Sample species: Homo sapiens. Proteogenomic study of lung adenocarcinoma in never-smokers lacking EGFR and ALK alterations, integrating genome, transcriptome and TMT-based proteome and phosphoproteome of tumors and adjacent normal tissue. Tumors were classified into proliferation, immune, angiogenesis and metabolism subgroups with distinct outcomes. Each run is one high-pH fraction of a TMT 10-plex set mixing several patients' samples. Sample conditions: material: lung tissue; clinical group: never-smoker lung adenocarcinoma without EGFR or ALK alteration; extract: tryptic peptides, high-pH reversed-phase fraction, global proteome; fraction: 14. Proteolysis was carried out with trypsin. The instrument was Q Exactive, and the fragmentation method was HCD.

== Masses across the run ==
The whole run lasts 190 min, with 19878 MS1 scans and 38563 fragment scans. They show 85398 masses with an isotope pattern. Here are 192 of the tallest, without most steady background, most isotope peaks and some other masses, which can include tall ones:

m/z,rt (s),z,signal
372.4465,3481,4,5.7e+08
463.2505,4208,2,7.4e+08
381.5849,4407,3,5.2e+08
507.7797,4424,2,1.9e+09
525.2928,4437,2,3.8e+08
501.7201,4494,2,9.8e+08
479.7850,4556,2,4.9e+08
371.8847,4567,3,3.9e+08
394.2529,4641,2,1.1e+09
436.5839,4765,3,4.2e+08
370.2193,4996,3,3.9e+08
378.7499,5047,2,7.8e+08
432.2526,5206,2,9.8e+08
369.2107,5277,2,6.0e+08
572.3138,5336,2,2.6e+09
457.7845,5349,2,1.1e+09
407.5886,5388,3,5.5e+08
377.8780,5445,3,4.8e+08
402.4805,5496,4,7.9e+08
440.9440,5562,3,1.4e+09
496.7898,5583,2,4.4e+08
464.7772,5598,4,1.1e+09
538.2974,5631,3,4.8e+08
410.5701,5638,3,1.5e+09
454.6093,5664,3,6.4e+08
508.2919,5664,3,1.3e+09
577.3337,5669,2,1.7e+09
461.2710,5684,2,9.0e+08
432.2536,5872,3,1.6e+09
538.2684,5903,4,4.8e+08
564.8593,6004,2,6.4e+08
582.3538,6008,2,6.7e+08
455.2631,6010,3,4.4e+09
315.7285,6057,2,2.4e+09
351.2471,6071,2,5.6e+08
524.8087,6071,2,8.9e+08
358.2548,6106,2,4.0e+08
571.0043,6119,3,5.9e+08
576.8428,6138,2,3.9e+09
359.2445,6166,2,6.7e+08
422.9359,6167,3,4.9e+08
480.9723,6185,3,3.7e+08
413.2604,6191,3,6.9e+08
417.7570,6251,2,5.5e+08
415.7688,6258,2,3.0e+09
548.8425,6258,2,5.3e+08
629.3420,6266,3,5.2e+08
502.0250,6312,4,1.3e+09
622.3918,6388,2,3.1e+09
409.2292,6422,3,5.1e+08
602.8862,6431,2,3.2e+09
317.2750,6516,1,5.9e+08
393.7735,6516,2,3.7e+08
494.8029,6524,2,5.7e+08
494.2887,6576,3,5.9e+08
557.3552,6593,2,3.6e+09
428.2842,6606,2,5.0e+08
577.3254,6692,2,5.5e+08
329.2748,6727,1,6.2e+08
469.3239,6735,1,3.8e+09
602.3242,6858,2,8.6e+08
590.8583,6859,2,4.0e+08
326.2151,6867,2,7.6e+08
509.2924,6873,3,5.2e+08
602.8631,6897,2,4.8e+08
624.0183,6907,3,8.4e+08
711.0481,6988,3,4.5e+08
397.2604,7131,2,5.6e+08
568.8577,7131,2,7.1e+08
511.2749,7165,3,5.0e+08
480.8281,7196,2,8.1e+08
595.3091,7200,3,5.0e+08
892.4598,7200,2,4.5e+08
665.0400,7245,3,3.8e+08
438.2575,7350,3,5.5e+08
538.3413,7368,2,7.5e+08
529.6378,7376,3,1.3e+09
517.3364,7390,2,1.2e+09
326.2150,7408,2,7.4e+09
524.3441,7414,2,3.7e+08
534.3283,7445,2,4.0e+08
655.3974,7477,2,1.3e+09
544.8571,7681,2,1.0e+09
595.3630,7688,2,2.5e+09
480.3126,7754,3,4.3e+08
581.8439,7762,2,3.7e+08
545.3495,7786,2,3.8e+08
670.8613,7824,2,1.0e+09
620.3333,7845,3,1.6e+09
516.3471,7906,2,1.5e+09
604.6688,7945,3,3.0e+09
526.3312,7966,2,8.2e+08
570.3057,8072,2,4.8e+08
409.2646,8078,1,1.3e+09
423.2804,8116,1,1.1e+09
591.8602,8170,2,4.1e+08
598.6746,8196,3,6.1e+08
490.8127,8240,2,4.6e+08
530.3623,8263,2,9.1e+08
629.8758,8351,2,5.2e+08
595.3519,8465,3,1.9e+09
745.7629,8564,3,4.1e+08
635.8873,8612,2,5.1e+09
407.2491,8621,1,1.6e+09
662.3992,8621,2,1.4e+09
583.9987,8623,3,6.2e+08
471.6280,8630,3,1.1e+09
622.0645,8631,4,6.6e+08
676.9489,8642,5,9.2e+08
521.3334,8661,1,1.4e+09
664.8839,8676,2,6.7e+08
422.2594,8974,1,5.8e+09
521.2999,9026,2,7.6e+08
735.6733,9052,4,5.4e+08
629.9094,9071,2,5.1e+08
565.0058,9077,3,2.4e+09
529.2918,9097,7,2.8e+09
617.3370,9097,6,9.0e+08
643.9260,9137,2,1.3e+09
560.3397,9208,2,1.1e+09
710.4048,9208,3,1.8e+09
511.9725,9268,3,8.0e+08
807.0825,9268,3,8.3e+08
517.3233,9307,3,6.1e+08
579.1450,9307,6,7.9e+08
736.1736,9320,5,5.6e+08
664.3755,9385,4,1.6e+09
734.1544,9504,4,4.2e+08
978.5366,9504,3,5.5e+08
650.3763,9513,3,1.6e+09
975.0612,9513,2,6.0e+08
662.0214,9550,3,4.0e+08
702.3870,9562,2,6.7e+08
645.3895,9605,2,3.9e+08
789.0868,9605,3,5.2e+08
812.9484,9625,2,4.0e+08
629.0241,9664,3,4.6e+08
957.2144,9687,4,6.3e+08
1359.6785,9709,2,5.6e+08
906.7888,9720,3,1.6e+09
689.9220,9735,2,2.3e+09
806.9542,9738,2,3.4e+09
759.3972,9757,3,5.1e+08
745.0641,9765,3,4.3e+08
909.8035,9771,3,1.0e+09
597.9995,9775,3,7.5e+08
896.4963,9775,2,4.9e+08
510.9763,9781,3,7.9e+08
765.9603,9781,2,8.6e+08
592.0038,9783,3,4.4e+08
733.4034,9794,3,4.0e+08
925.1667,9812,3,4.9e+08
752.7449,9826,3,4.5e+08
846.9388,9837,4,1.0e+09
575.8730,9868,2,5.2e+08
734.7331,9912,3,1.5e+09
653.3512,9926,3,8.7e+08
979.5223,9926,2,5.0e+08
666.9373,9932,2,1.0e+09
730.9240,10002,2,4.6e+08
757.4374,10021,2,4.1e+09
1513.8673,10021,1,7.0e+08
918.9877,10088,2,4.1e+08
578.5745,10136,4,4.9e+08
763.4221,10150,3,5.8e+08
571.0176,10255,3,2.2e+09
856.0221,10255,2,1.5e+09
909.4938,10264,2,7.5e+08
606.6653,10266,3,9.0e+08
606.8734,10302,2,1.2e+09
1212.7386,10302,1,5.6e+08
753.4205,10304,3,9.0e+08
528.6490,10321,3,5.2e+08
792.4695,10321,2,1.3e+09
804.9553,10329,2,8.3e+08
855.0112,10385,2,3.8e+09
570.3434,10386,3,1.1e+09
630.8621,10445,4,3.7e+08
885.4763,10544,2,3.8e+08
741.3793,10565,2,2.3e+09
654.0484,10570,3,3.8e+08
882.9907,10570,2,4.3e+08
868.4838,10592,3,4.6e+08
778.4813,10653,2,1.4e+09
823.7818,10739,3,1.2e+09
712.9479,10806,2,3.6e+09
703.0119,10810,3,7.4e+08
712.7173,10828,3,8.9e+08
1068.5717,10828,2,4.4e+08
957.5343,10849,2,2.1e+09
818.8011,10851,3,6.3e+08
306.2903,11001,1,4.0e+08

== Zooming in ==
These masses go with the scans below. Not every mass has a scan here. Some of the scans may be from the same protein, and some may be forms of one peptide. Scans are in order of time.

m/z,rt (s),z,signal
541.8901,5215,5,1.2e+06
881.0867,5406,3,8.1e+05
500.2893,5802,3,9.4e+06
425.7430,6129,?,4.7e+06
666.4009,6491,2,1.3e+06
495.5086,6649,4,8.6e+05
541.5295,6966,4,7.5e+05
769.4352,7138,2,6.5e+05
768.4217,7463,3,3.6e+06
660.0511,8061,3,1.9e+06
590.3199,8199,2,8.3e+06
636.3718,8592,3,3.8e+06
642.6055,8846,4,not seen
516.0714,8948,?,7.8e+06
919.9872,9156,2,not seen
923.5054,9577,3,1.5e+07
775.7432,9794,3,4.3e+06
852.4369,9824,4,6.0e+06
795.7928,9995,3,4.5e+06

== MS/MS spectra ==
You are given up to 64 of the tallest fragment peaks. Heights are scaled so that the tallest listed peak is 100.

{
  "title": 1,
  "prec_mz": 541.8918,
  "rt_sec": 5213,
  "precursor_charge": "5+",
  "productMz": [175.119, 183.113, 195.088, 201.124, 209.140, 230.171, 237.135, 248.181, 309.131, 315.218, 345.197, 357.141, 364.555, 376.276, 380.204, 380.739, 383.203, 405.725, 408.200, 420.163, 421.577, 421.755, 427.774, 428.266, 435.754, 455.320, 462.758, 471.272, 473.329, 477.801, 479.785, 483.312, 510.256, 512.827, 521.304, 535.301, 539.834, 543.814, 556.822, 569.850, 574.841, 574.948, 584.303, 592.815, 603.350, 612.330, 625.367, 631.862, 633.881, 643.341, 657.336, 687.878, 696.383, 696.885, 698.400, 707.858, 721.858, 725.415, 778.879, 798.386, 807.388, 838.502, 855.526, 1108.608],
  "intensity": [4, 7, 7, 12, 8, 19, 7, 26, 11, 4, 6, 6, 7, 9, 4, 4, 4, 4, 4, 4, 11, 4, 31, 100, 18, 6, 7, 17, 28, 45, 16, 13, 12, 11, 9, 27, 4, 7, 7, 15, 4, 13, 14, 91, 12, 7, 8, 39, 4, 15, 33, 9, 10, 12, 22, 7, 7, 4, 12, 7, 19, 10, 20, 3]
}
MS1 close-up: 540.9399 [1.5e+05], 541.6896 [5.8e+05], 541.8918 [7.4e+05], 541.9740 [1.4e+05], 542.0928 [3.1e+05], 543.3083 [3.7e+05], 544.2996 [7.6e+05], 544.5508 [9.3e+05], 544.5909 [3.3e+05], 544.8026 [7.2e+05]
Peak annotations:
- 376.276: y(1)
- 473.329: y(2)
- 315.218: y(3)++
- 855.526: y(5)
- 428.266: y(5)++
- 477.801: y(6)++
- 364.555: y(7)+++
- 574.841: y(8)++
- 603.350: y(9)++
- 631.862: y(10)++
- 421.577: y(10)+++
- 696.383: y(11)++
- 345.197: b(1)
- 435.754: b(5)++
- 471.272: b(6)++
- 535.301: b(7)++
- 592.815: b(8)++
- 657.336: b(9)++
- 721.858: b(10)++
- 778.879: b(12)++
- 807.388: b(13)++
- 455.320: y(2)-H2O
- 838.502: y(5)-NH3
- 612.330: b(3)-NH3
- 725.415: b(4)-NH3
- 462.758: b(6)-NH3++
- 584.303: b(8)-NH3++
- 798.386: b(13)-H2O++
- 195.088: int GH
- 209.140: int HV-CO
- 237.135: int HV
- 309.131: int GGGH
- 383.203: int PER
- 230.171: whole tag
- 696.885: y(11)++ isotope
Candidate: [+229.1629]-DRQLQAQDEEGGGHVPERPK[+229.1629] picked at isotope +1
Posterior probability: 0.99
Alternative assignments: none in contention
From: Lymphocyte-specific protein 1 (LSP1, P33241)

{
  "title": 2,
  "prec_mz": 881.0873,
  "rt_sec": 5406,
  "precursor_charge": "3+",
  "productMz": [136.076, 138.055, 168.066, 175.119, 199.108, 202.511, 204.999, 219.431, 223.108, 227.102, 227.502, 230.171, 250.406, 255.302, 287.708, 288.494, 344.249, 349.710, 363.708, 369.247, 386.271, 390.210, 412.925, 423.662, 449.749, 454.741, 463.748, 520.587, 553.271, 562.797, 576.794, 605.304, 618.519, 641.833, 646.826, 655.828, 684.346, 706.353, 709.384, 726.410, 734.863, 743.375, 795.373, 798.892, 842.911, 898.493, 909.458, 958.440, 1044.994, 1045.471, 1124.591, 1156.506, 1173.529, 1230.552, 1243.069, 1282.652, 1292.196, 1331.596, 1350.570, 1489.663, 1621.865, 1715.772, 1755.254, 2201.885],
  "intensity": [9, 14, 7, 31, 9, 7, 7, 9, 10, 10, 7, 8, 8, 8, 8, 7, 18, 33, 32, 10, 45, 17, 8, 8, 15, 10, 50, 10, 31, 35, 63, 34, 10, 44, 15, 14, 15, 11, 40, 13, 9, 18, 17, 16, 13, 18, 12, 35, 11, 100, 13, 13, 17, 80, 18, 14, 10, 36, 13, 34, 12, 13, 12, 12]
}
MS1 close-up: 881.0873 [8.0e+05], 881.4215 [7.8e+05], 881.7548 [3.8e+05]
Peak annotations:
- 175.119: y(1)
- 390.210: y(3)
- 553.271: y(4)
- 795.373: y(6)
- 958.440: y(7)
- 1045.471: y(8)
- 1173.529: y(9)
- 1230.552: y(10)
- 1331.596: y(11)
- 1489.663: y(13)
- 1715.772: y(15)
- 386.271: b(1)
- 726.410: b(5)
- 363.708: b(5)++
- 463.748: b(7)++
- 576.794: b(9)++
- 605.304: b(10)++
- 655.828: b(11)++
- 706.353: b(12)++
- 734.863: b(13)++
- 798.892: b(14)++
- 1044.994: b(18)++
- 1156.506: y(9)-NH3
- 709.384: b(5)-NH3
- 909.458: b(7)-NH3
- 454.741: b(7)-H2O++
- 646.826: b(11)-H2O++
- 199.108: int PE-CO
- 227.102: int PE
- 136.076: imm Y
- 230.171: whole tag
Candidate: [+229.1629]-RPGGEP[+15.9949]SPEGTTGQSYNQYSQR
Posterior probability: 0.75
Alternative assignments: none in contention
From: Fibronectin (FN1, P02751), if the peptide is right

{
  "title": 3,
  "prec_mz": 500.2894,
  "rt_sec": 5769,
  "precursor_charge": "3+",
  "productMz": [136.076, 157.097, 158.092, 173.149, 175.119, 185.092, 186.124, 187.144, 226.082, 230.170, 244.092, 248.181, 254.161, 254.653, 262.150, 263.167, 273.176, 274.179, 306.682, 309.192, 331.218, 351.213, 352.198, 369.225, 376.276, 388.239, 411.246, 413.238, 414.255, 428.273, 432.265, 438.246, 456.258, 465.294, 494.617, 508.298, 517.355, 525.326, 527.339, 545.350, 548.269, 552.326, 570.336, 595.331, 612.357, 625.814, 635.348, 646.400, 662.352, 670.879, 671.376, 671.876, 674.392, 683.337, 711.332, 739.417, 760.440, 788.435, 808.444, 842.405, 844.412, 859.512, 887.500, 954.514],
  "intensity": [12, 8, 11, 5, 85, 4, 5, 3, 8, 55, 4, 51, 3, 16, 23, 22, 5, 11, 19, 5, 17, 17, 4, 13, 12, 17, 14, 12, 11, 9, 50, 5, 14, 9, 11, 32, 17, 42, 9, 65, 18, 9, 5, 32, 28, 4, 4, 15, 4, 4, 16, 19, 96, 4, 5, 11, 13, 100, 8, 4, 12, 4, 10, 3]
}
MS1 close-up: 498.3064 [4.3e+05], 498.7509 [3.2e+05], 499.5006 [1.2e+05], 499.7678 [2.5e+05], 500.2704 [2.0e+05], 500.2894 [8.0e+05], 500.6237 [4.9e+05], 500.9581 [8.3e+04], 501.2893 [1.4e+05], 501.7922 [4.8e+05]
Peak annotations:
- 175.119: y(1)
- 428.273: y(3)
- 525.326: y(4)
- 263.167: y(4)++
- 612.357: y(5)
- 306.682: y(5)++
- 413.238: y(7)++
- 954.514: y(8)
- 331.218: b(1)
- 432.265: b(2)
- 545.350: b(3)
- 674.392: b(4)
- 788.435: b(5)
- 887.500: b(6)
- 158.092: y(1)-NH3
- 411.246: y(3)-NH3
- 508.298: y(4)-NH3
- 254.653: y(4)-NH3++
- 595.331: y(5)-NH3
- 808.444: y(7)-NH3
- 414.255: b(2)-H2O
- 527.339: b(3)-H2O
- 517.355: a(3)
- 646.400: a(4)
- 760.440: a(5)
- 859.512: a(6)
- 494.617: prec-NH3+++
- 157.097: int SP-CO
- 185.092: int SP
- 226.082: int EN-H2O
- 244.092: int EN
- 254.161: int PR
- 351.213: int PPR
- 438.246: int SPPR
- 230.170: whole tag
Candidate: [+229.1629]-TTLENVSPPRR
Posterior probability: 0.99
Alternative assignments: none in contention
From: Fibronectin (FN1, P02751)

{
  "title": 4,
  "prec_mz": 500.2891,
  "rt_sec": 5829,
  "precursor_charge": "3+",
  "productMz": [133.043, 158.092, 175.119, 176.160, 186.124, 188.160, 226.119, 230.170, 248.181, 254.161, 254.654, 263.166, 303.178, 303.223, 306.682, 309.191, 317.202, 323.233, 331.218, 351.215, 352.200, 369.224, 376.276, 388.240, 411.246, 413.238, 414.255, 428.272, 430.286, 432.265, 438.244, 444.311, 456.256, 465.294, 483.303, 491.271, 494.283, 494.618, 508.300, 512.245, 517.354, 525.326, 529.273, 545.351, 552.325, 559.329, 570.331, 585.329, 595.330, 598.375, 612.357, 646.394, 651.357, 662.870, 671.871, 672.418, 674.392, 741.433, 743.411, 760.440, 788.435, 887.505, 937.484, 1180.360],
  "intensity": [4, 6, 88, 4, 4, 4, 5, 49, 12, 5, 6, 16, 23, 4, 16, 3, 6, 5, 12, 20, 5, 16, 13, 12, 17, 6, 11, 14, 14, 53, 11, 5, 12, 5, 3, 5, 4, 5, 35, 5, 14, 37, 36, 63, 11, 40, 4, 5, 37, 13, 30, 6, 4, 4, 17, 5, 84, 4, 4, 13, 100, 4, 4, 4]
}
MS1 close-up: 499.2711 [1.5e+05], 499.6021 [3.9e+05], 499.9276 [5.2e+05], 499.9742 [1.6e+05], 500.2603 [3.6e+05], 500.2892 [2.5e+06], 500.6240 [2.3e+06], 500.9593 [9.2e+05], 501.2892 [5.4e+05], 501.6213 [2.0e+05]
Same precursor as scan 3. Recurring here: scan 3's b(6), y(1), y(3), y(4), y(4)++, y(5), y(5)++ and y(7)++.
Peak annotations:
- 175.119: y(1)
- 428.272: y(3)
- 525.326: y(4)
- 263.166: y(4)++
- 612.357: y(5)
- 306.682: y(5)++
- 413.238: y(7)++
- 331.218: b(1)
- 432.265: b(2)
- 545.351: b(3)
- 674.392: b(4)
- 788.435: b(5)
- 887.505: b(6)
- 662.870: b(10)++
- 158.092: y(1)-NH3
- 411.246: y(3)-NH3
- 508.300: y(4)-NH3
- 254.654: y(4)-NH3++
- 595.330: y(5)-NH3
- 937.484: y(8)-NH3
- 414.255: b(2)-H2O
- 303.223: a(1)
- 517.354: a(3)
- 646.394: a(4)
- 760.440: a(5)
- 494.283: prec-H2O+++
- 494.618: prec-NH3+++
- 254.161: int PR
- 351.215: int PPR
- 438.244: int SPPR
- 230.170: whole tag
Candidate: [+229.1629]-TTLENVSPPRR
Posterior probability: 0.99
Alternative assignments: none in contention
From: Fibronectin (FN1, P02751)

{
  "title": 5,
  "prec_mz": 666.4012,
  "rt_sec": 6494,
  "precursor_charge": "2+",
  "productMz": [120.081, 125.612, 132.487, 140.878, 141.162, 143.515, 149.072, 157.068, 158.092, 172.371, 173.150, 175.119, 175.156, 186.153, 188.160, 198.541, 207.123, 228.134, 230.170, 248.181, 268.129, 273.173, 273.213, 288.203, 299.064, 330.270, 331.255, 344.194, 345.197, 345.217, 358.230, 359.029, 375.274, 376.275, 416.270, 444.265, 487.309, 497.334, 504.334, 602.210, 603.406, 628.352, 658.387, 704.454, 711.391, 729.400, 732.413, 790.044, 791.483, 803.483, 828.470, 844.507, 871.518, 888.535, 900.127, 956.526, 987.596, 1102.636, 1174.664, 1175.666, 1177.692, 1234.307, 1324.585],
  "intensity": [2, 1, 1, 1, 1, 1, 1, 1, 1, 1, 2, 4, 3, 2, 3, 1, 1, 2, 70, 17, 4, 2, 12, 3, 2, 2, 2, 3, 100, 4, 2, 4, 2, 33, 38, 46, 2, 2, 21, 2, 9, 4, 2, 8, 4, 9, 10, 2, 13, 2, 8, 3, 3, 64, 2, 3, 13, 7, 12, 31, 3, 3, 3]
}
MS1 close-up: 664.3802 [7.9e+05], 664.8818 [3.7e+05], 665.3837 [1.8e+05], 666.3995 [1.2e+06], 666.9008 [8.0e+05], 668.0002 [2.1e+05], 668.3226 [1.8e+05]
Peak annotations:
- 376.275: y(1)
- 504.334: y(2)
- 603.406: y(3)
- 704.454: y(4)
- 791.483: y(5)
- 888.535: y(6)
- 987.596: y(7)
- 345.197: b(1)
- 444.265: b(2)
- 628.352: b(4)
- 729.400: b(5)
- 828.470: b(6)
- 956.526: b(7)
- 487.309: y(2)-NH3
- 711.391: b(5)-H2O
- 416.270: a(2)
- 228.134: int VQ
- 230.170: whole tag
Candidate: [+229.1629]-DVPSTVQK[+229.1629]
Posterior probability: 0.99
Alternative assignments: none in contention
From: Fibronectin (FN1, P02751)

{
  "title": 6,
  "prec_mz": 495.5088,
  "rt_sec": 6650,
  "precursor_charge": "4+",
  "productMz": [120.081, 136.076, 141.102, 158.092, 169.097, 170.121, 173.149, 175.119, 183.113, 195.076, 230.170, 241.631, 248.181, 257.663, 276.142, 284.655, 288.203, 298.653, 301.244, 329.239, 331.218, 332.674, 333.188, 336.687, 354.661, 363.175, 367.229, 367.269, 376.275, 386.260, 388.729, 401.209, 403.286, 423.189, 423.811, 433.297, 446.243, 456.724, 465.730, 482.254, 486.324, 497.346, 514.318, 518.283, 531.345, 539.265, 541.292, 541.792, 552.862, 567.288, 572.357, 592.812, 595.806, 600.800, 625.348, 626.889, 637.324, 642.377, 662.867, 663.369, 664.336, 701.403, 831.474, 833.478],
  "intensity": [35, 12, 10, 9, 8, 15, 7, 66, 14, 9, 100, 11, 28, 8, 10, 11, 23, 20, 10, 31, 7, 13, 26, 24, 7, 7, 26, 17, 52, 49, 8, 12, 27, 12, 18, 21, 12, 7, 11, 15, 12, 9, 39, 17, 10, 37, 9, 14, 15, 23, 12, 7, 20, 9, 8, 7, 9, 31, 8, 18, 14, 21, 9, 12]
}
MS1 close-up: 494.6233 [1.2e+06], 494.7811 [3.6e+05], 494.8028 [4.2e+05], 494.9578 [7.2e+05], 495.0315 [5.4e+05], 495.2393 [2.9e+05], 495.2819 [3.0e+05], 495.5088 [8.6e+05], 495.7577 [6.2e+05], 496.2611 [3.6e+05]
Peak annotations:
- 175.119: y(1)
- 331.218: y(2)
- 336.687: y(5)++
- 401.209: y(6)++
- 465.730: y(7)++
- 539.265: y(8)++
- 595.806: y(9)++
- 329.239: b(1)
- 386.260: b(2)
- 514.318: b(3)
- 642.377: b(4)
- 158.092: y(1)-NH3
- 518.283: y(4)-NH3
- 456.724: y(7)-H2O++
- 625.348: b(4)-NH3
- 301.244: a(1)
- 486.324: a(3)
- 120.081: imm F
- 230.170: whole tag
Candidate: [+229.1629]-VGQQM[+15.9949]IFEEHGFRR
Posterior probability: 0.99
Alternative assignments: none in contention
From: Fibronectin (FN1, P02751)

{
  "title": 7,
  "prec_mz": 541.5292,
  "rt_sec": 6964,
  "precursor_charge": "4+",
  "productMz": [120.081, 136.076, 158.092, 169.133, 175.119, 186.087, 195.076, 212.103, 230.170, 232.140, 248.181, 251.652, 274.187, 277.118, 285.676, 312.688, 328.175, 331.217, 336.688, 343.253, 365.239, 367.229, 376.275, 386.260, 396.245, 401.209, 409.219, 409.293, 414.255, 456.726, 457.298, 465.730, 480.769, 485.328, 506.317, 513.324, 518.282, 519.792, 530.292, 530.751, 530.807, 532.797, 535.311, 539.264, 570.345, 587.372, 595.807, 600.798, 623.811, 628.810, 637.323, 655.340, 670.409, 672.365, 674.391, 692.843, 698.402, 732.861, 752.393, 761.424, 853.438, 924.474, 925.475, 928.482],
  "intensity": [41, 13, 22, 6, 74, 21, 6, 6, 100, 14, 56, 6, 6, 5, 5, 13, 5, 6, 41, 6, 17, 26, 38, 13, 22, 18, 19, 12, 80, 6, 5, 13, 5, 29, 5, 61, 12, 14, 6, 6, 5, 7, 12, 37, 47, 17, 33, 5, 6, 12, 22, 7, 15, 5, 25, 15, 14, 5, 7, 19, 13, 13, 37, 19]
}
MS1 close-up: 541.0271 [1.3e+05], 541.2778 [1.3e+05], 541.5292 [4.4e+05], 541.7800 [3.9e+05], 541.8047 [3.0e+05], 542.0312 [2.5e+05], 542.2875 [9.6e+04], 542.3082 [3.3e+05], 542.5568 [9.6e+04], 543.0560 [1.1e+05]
Compared with scan 6, this peptide measures about 184.08 Da heavier. Shared peaks include that scan's y(1), y(2), y(5)++, y(6)++, y(7)++, y(8)++ and y(9)++. Shifted by that mass: that scan's b(1) to 513.324 (b(3) here), b(2) to 570.345 (b(4) here), b(3) to 698.402 (b(5) here).
Peak annotations:
- 175.119: y(1)
- 331.217: y(2)
- 535.311: y(4)
- 672.365: y(5)
- 336.688: y(5)++
- 401.209: y(6)++
- 465.730: y(7)++
- 539.264: y(8)++
- 595.807: y(9)++
- 414.255: b(2)
- 513.324: b(3)
- 570.345: b(4)
- 698.402: b(5)
- 158.092: y(1)-NH3
- 518.282: y(4)-NH3
- 655.340: y(5)-NH3
- 328.175: y(5)-NH3++
- 456.726: y(7)-H2O++
- 530.751: y(8)-NH3++
- 396.245: b(2)-H2O
- 386.260: a(2)
- 485.328: a(3)
- 670.409: a(5)
- 186.087: int GQ
- 277.118: int FE
- 120.081: imm F
- 230.170: whole tag
Candidate: [+229.1629]-PSVGQQM[+15.9949]IFEEHGFRR
Posterior probability: 0.99
Alternative assignments: none in contention
From: Fibronectin (FN1, P02751)

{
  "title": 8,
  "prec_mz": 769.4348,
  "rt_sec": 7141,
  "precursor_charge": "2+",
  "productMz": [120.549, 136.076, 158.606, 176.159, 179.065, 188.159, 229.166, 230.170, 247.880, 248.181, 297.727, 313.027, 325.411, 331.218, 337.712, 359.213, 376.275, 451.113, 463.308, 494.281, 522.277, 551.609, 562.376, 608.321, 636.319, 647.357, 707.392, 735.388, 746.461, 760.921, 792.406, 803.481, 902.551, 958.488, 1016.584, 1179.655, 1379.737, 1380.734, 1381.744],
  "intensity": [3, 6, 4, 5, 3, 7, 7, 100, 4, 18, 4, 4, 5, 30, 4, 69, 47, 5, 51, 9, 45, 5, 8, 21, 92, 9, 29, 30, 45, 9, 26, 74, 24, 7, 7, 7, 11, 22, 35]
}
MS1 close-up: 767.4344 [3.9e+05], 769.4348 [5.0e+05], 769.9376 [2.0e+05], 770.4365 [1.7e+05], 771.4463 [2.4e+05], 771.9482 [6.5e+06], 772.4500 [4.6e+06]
Peak annotations:
- 376.275: y(1)
- 463.308: y(2)
- 562.376: y(3)
- 746.461: y(5)
- 803.481: y(6)
- 902.551: y(7)
- 1016.584: y(8)
- 1179.655: y(9)
- 359.213: b(1)
- 522.277: b(2)
- 636.319: b(3)
- 735.388: b(4)
- 792.406: b(5)
- 958.488: b(7)-H2O
- 331.218: a(1)
- 494.281: a(2)
- 608.321: a(3)
- 707.392: a(4)
- 760.921: prec-NH3++
- 136.076: imm Y
- 230.170: whole tag
Candidate: [+229.1629]-Q[+0.9840]YNVGPSVSK[+229.1629]
Posterior probability: 0.99
Alternative assignments: none in contention
From: Fibronectin (FN1, P02751)

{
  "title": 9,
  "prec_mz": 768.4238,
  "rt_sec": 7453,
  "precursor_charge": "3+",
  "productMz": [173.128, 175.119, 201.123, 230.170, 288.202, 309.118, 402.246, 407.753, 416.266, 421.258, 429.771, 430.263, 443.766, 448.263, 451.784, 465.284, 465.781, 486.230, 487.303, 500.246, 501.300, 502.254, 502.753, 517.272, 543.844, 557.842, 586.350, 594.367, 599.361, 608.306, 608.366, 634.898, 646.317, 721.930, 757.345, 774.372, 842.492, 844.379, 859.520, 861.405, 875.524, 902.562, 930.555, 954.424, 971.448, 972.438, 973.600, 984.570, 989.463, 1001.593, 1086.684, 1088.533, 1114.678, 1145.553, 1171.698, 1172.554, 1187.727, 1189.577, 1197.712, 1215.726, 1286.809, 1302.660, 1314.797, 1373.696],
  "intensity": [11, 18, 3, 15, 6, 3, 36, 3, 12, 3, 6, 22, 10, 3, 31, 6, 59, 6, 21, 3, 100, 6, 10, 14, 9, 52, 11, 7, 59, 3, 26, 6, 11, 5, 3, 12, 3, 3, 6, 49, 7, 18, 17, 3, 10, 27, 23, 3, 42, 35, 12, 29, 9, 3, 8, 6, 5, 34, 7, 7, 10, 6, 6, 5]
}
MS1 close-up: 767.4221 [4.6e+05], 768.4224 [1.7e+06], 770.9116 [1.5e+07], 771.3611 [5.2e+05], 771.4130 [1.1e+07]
Peak annotations:
- 175.119: y(1)
- 288.202: y(2)
- 402.246: y(3)
- 517.272: y(4)
- 646.317: y(5)
- 774.372: y(6)
- 861.405: y(7)
- 989.463: y(8)
- 1088.533: y(9)
- 1189.577: y(10)
- 1302.660: y(11)
- 1373.696: y(12)
- 859.520: b(6)
- 430.263: b(6)++
- 930.555: b(7)
- 465.781: b(7)++
- 1001.593: b(8)
- 501.300: b(8)++
- 1114.678: b(9)
- 557.842: b(9)++
- 1215.726: b(10)
- 608.366: b(10)++
- 1314.797: b(11)
- 721.930: b(12)++
- 500.246: y(4)-NH3
- 757.345: y(6)-NH3
- 844.379: y(7)-NH3
- 971.448: y(8)-H2O
- 972.438: y(8)-NH3
- 486.230: y(8)-H2O++
- 1172.554: y(10)-NH3
- 842.492: b(6)-NH3
- 421.258: b(6)-H2O++
- 984.570: b(8)-NH3
- 1197.712: b(10)-H2O
- 599.361: b(10)-H2O++
- 902.562: a(7)
- 973.600: a(8)
- 1086.684: a(9)
- 1187.727: a(10)
- 173.128: int TV-CO
- 201.123: int TV
- 230.170: whole tag
Candidate: [+229.1629]-RTLTGTAALTVQSQEDNLR
Posterior probability: 0.99
Alternative assignments: none in contention
From: Leukotriene A-4 hydrolase (LTA4H, P09960)

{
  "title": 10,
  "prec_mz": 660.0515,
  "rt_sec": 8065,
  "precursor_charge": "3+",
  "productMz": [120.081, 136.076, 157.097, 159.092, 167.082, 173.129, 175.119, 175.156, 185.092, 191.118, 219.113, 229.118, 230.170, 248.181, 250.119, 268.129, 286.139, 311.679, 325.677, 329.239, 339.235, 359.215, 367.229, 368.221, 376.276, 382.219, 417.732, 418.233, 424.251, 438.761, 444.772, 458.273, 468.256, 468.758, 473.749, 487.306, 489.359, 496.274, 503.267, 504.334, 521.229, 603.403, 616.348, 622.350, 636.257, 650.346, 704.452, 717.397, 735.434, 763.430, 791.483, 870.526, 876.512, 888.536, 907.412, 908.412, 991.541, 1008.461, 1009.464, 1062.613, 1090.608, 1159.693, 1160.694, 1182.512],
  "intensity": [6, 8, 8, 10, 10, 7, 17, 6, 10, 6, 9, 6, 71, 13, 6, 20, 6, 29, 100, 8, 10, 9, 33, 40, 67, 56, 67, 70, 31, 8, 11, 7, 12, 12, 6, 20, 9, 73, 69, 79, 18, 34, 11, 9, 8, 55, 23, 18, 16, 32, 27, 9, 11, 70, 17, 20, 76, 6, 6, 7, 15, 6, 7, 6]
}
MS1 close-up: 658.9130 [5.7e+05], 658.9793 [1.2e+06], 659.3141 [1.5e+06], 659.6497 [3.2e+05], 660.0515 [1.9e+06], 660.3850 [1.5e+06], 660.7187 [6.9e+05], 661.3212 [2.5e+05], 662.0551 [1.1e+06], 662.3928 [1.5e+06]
Compared with scan 5, the neutral mass is about 646.34 Da heavier. Shared peaks include scan 5's y(1), y(2), y(3), y(4), y(5) and y(6). Moved by the same mass: scan 5's b(1) to 991.541 (b(7) here), b(2) to 1090.608 (b(8) here).
Peak annotations:
- 376.276: y(1)
- 504.334: y(2)
- 603.403: y(3)
- 704.452: y(4)
- 791.483: y(5)
- 888.536: y(6)
- 444.772: y(6)++
- 367.229: b(1)
- 424.251: b(2)
- 650.346: b(4)
- 325.677: b(4)++
- 763.430: b(5)
- 382.219: b(5)++
- 876.512: b(6)
- 438.761: b(6)++
- 991.541: b(7)
- 496.274: b(7)++
- 1090.608: b(8)
- 487.306: y(2)-NH3
- 870.526: y(6)-H2O
- 339.235: a(1)
- 622.350: a(4)
- 735.434: a(5)
- 1062.613: a(8)
- 157.097: int PS-CO
- 167.082: int PS-H2O
- 185.092: int PS
- 229.118: int LD
- 268.129: int PST-H2O
- 286.139: int PST
- 230.170: whole tag
Candidate: [+229.1629]-HGPEILDVPSTVQK[+229.1629]
Posterior probability: 0.99
Alternative assignments: none in contention
From: Fibronectin (FN1, P02751)

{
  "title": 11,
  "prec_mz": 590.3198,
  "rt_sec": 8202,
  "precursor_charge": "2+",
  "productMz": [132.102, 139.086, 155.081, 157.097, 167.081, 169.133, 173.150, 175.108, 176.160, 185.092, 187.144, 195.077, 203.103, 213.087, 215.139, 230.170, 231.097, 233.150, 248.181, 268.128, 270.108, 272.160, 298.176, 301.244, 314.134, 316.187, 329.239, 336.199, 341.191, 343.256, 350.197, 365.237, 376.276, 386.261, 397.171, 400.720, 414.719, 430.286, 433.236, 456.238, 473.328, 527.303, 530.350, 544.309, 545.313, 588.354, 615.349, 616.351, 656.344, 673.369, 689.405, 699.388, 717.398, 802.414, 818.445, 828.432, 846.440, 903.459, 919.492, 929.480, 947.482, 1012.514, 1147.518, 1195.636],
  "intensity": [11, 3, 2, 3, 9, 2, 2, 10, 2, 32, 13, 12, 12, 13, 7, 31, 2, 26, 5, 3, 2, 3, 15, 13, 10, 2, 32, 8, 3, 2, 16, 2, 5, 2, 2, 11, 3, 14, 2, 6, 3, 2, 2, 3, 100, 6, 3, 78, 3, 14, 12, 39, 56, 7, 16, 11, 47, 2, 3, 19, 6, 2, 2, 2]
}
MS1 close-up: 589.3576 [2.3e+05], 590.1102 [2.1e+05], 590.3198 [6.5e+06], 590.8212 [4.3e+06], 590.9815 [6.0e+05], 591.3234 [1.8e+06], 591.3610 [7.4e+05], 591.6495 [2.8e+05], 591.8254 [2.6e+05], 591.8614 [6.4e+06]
Peak annotations:
- 132.102: y(1)
- 233.150: y(2)
- 329.239: b(1)
- 430.286: b(2)
- 545.313: b(3)
- 616.351: b(4)
- 717.398: b(5)
- 846.440: b(6)
- 947.482: b(7)
- 215.139: y(2)-H2O
- 316.187: y(3)-H2O
- 527.303: b(3)-H2O
- 699.388: b(5)-H2O
- 828.432: b(6)-H2O
- 929.480: b(7)-H2O
- 301.244: a(1)
- 588.354: a(4)
- 689.405: a(5)
- 818.445: a(6)
- 919.492: a(7)
- 175.108: int TT-CO
- 185.092: int TT-H2O
- 203.103: int TT
- 213.087: int TE-H2O
- 231.097: int TE
- 230.170: whole tag
Candidate: [+229.1629]-VTDATETTI
Posterior probability: 0.99
Alternative assignments: none in contention
From: Fibronectin (FN1, P02751)

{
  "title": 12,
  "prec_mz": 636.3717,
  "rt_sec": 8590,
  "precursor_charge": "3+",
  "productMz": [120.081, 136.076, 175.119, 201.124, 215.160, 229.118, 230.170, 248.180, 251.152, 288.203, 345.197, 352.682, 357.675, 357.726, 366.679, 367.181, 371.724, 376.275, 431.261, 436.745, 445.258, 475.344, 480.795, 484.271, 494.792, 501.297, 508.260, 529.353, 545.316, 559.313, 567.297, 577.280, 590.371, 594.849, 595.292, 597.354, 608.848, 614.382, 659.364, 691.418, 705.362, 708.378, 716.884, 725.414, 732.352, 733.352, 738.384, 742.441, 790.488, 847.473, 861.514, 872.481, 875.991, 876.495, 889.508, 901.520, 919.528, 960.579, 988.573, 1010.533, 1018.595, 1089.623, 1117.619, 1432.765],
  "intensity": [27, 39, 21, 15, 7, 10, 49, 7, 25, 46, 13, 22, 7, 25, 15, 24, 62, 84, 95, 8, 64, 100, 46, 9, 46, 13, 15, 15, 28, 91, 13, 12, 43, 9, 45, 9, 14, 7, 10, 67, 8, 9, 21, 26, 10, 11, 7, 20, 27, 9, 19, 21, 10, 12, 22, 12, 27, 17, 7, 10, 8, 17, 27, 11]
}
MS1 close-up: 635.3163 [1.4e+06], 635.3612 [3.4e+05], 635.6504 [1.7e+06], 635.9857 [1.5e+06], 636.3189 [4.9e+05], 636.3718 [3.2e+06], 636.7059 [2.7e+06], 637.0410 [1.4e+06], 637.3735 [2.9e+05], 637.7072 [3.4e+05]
Peak annotations:
- 376.275: y(1)
- 475.344: y(2)
- 590.371: y(3)
- 691.418: y(4)
- 790.488: y(5)
- 919.528: y(6)
- 1018.595: y(7)
- 501.297: b(2)
- 251.152: b(2)++
- 614.382: b(3)
- 742.441: b(4)
- 371.724: b(4)++
- 889.508: b(5)
- 445.258: b(5)++
- 988.573: b(6)
- 494.792: b(6)++
- 1117.619: b(7)
- 559.313: b(7)++
- 608.848: b(8)++
- 1432.765: b(10)
- 716.884: b(10)++
- 901.520: y(6)-H2O
- 484.271: b(2)-NH3
- 597.354: b(3)-NH3
- 725.414: b(4)-NH3
- 872.481: b(5)-NH3
- 436.745: b(5)-NH3++
- 861.514: a(5)
- 960.579: a(6)
- 1089.623: a(7)
- 201.124: int VT
- 229.118: int DL
- 120.081: imm F
- 230.170: whole tag
Candidate: [+229.1629]-RDLQFVEVTDVK[+229.1629]
Posterior probability: 0.99
Alternative assignments: none in contention
From: Fibronectin (FN1, P02751)

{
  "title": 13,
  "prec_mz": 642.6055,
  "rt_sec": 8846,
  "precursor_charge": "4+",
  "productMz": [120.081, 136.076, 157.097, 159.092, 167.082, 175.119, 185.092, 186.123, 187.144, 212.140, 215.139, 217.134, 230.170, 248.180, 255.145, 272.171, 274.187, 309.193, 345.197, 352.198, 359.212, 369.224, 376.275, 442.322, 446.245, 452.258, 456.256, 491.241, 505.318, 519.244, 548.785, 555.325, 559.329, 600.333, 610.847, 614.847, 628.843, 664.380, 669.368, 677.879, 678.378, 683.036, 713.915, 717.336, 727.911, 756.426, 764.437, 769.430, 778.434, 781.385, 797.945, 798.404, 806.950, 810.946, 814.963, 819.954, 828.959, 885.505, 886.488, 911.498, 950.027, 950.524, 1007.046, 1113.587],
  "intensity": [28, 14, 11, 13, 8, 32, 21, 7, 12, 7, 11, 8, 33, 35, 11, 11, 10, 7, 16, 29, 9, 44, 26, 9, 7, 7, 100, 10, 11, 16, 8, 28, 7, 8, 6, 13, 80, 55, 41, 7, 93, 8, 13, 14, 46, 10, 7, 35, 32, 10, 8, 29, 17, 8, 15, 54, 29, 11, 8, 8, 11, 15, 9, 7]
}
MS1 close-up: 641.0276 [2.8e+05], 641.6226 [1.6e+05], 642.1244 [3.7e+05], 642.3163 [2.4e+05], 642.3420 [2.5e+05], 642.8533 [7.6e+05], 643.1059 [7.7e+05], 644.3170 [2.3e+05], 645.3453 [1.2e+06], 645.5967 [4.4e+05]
Peak annotations:
- 175.119: y(1)
- 272.171: y(2)
- 369.224: y(3)
- 456.256: y(4)
- 555.325: y(5)
- 669.368: y(6)
- 798.404: y(7)
- 911.498: y(8)
- 1113.587: y(10)
- 345.197: b(1)
- 446.245: b(2)
- 559.329: b(3)
- 452.258: b(6)++
- 600.333: b(9)++
- 628.843: b(10)++
- 678.378: b(11)++
- 727.911: b(12)++
- 778.434: b(13)++
- 828.959: b(14)++
- 885.505: b(15)++
- 950.027: b(16)++
- 1007.046: b(17)++
- 255.145: y(2)-NH3
- 352.198: y(3)-NH3
- 781.385: y(7)-NH3
- 548.785: y(10)-NH3++
- 886.488: b(6)-NH3
- 769.430: b(13)-H2O++
- 819.954: b(14)-H2O++
- 157.097: int GV
- 167.082: int SP-H2O
- 185.092: int SP
- 187.144: int TL-CO
- 215.139: int TL
- 230.170: whole tag
- 950.524: b(16)++ isotope
Candidate: [+229.1629]-DTLTSRPAQGVVTTLENVSPPR
Posterior probability: 0.99
Alternative assignments: none in contention
From: Fibronectin (FN1, P02751)

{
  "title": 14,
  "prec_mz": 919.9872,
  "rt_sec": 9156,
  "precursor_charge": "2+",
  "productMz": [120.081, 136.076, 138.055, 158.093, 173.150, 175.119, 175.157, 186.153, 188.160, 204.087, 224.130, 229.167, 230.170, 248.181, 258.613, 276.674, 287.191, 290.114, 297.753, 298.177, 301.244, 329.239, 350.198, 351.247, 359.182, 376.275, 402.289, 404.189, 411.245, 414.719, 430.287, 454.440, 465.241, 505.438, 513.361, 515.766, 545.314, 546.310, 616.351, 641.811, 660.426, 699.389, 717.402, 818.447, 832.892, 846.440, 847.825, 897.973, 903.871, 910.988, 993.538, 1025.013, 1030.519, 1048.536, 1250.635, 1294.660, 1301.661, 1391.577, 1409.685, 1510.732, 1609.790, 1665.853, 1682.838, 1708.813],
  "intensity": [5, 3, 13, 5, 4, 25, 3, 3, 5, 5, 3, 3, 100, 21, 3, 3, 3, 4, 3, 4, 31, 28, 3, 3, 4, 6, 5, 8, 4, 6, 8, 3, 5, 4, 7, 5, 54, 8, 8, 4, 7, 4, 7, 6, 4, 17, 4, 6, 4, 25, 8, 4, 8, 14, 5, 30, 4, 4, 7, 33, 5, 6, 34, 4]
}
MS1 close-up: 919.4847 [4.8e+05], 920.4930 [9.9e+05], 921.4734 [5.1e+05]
Relative to scan 11, this peptide measures about 659.33 Da heavier. Recurring here: that scan's b(1), b(2), b(3), b(4), b(5) and b(6).
Peak annotations:
- 175.119: y(1)
- 993.538: y(8)
- 1294.660: y(11)
- 1409.685: y(12)
- 1510.732: y(13)
- 329.239: b(1)
- 430.287: b(2)
- 545.314: b(3)
- 616.351: b(4)
- 717.402: b(5)
- 846.440: b(6)
- 1048.536: b(8)
- 158.093: y(1)-NH3
- 359.182: y(2)-H2O
- 699.389: b(5)-H2O
- 1030.519: b(8)-H2O
- 301.244: a(1)
- 402.289: a(2)
- 818.447: a(6)
- 910.988: prec-H2O++
- 290.114: int SW[+15.9949]
- 230.170: whole tag
Candidate: [+229.1629]-VTDATETTITISW[+15.9949]R
Posterior probability: 0.70
Alternative assignments: none in contention
From: Fibronectin (FN1, P02751), if the peptide is right

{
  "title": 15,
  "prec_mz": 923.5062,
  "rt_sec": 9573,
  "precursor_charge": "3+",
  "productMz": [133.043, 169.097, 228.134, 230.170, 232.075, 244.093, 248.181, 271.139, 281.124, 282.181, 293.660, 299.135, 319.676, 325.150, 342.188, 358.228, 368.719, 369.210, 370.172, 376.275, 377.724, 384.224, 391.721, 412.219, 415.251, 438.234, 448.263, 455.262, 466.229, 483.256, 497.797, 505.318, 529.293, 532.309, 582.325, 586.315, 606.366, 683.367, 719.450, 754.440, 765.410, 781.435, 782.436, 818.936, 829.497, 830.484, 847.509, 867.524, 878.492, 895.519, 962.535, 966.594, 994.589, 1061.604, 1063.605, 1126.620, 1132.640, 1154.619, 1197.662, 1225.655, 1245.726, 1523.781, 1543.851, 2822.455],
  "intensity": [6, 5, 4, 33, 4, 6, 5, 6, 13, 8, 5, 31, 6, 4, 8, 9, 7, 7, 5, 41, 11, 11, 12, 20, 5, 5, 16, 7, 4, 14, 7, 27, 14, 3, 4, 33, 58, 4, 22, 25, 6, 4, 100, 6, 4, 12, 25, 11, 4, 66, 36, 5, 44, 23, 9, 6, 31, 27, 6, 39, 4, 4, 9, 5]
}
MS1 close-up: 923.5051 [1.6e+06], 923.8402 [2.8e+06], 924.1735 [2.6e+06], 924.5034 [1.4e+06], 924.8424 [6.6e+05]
Peak annotations:
- 376.275: y(1)
- 505.318: y(2)
- 606.366: y(3)
- 719.450: y(4)
- 847.509: y(5)
- 962.535: y(6)
- 1061.604: y(7)
- 1132.640: y(8)
- 1245.726: y(9)
- 1543.851: y(12)
- 358.228: b(1)
- 415.251: b(2)
- 529.293: b(3)
- 586.315: b(4)
- 683.367: b(5)
- 782.436: b(6)
- 895.519: b(7)
- 994.589: b(8)
- 1154.619: b(9)
- 1225.655: b(10)
- 1523.781: b(13)
- 829.497: y(5)-H2O
- 830.484: y(5)-NH3
- 765.410: b(6)-NH3
- 878.492: b(7)-NH3
- 754.440: a(6)
- 867.524: a(7)
- 966.594: a(8)
- 1126.620: a(9)
- 1197.662: a(10)
- 169.097: int AP
- 228.134: int NI
- 232.075: int C[+57.0215]A
- 244.093: int DQ
- 281.124: int PSN-H2O
- 299.135: int PSN
- 370.172: int APSN
- 412.219: int PSNI
- 483.256: int PSNIA
- 582.325: int PSNIAV
- 133.043: imm C(cam)
- 230.170: whole tag
Candidate: [+229.1629]-QGNGPVLVC[+57.0215]APSNIAVDQLTEK[+229.1629]
Posterior probability: 0.99
Alternative assignments: none in contention
From: Regulator of nonsense transcripts 1 (UPF1, Q92900)

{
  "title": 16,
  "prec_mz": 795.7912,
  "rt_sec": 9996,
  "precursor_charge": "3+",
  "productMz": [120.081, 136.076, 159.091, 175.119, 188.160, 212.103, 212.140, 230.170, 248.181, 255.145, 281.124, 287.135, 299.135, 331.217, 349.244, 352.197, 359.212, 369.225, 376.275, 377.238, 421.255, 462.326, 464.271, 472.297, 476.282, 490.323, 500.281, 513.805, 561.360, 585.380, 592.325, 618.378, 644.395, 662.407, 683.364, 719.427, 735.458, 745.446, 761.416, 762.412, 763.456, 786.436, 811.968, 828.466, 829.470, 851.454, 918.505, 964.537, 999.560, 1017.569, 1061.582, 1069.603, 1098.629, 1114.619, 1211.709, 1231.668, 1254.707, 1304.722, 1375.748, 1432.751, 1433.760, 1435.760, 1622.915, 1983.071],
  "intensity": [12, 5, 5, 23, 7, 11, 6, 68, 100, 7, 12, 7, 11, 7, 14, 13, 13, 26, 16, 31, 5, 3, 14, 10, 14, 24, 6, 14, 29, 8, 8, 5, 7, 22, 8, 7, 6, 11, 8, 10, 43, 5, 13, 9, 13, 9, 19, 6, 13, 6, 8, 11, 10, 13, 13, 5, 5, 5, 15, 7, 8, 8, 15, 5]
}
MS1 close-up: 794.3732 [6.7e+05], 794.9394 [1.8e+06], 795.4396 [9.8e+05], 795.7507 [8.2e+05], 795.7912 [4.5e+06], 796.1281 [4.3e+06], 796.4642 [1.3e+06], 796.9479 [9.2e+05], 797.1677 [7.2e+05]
Peak annotations:
- 175.119: y(1)
- 377.238: b(1)
- 490.323: b(2)
- 561.360: b(3)
- 662.407: b(4)
- 763.456: b(5)
- 1061.582: b(8)
- 1069.603: b(17)++
- 644.395: b(4)-H2O
- 745.446: b(5)-H2O
- 349.244: a(1)
- 462.326: a(2)
- 735.458: a(5)
- 281.124: int PNS-H2O
- 299.135: int PNS
- 120.081: imm F
- 159.091: imm W
- 230.170: whole tag
Candidate: [+229.1629]-FLATTPNSLLVSWQPPRAR picked at isotope +2
Posterior probability: 0.99
Alternative assignments: none in contention
From: Fibronectin (FN1, P02751)

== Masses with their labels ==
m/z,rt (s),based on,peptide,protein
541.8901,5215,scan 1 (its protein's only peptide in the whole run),[+229.1629]-DRQLQAQDEEGGGHVPERPK[+229.1629] picked at isotope +1,LSP1 (rests on one peptide)
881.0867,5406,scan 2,[+229.1629]-RPGGEP[+15.9949]SPEGTTGQSYNQYSQR (uncertain),"FN1, if the peptide is right"
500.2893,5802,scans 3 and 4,[+229.1629]-TTLENVSPPRR,FN1
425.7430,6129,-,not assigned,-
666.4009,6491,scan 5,[+229.1629]-DVPSTVQK[+229.1629],FN1
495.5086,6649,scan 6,[+229.1629]-VGQQM[+15.9949]IFEEHGFRR,FN1
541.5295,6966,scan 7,[+229.1629]-PSVGQQM[+15.9949]IFEEHGFRR,FN1
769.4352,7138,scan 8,[+229.1629]-Q[+0.9840]YNVGPSVSK[+229.1629],FN1
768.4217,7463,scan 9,[+229.1629]-RTLTGTAALTVQSQEDNLR,LTA4H
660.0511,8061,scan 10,[+229.1629]-HGPEILDVPSTVQK[+229.1629],FN1
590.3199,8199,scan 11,[+229.1629]-VTDATETTI,FN1
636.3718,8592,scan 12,[+229.1629]-RDLQFVEVTDVK[+229.1629],FN1
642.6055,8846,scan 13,[+229.1629]-DTLTSRPAQGVVTTLENVSPPR,FN1
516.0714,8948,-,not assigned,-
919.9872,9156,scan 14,[+229.1629]-VTDATETTITISW[+15.9949]R (uncertain),"FN1, if the peptide is right"
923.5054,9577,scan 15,[+229.1629]-QGNGPVLVC[+57.0215]APSNIAVDQLTEK[+229.1629],UPF1
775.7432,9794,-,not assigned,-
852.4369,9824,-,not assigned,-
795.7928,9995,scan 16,[+229.1629]-FLATTPNSLLVSWQPPRAR picked at isotope +2,FN1

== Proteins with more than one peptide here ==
- Scans 3, 4, 5, 6, 7, 8, 10, 11, 12, 13 and 16: 10 peptides of Fibronectin (FN1, P02751). These scans cover residues 911-922, 1041-1050, 1888-1910, 1913-1921, 2002-2020, 2097-2110 and 2135-2150 of its 2477 residues. Scans 2 and 14 may belong here too.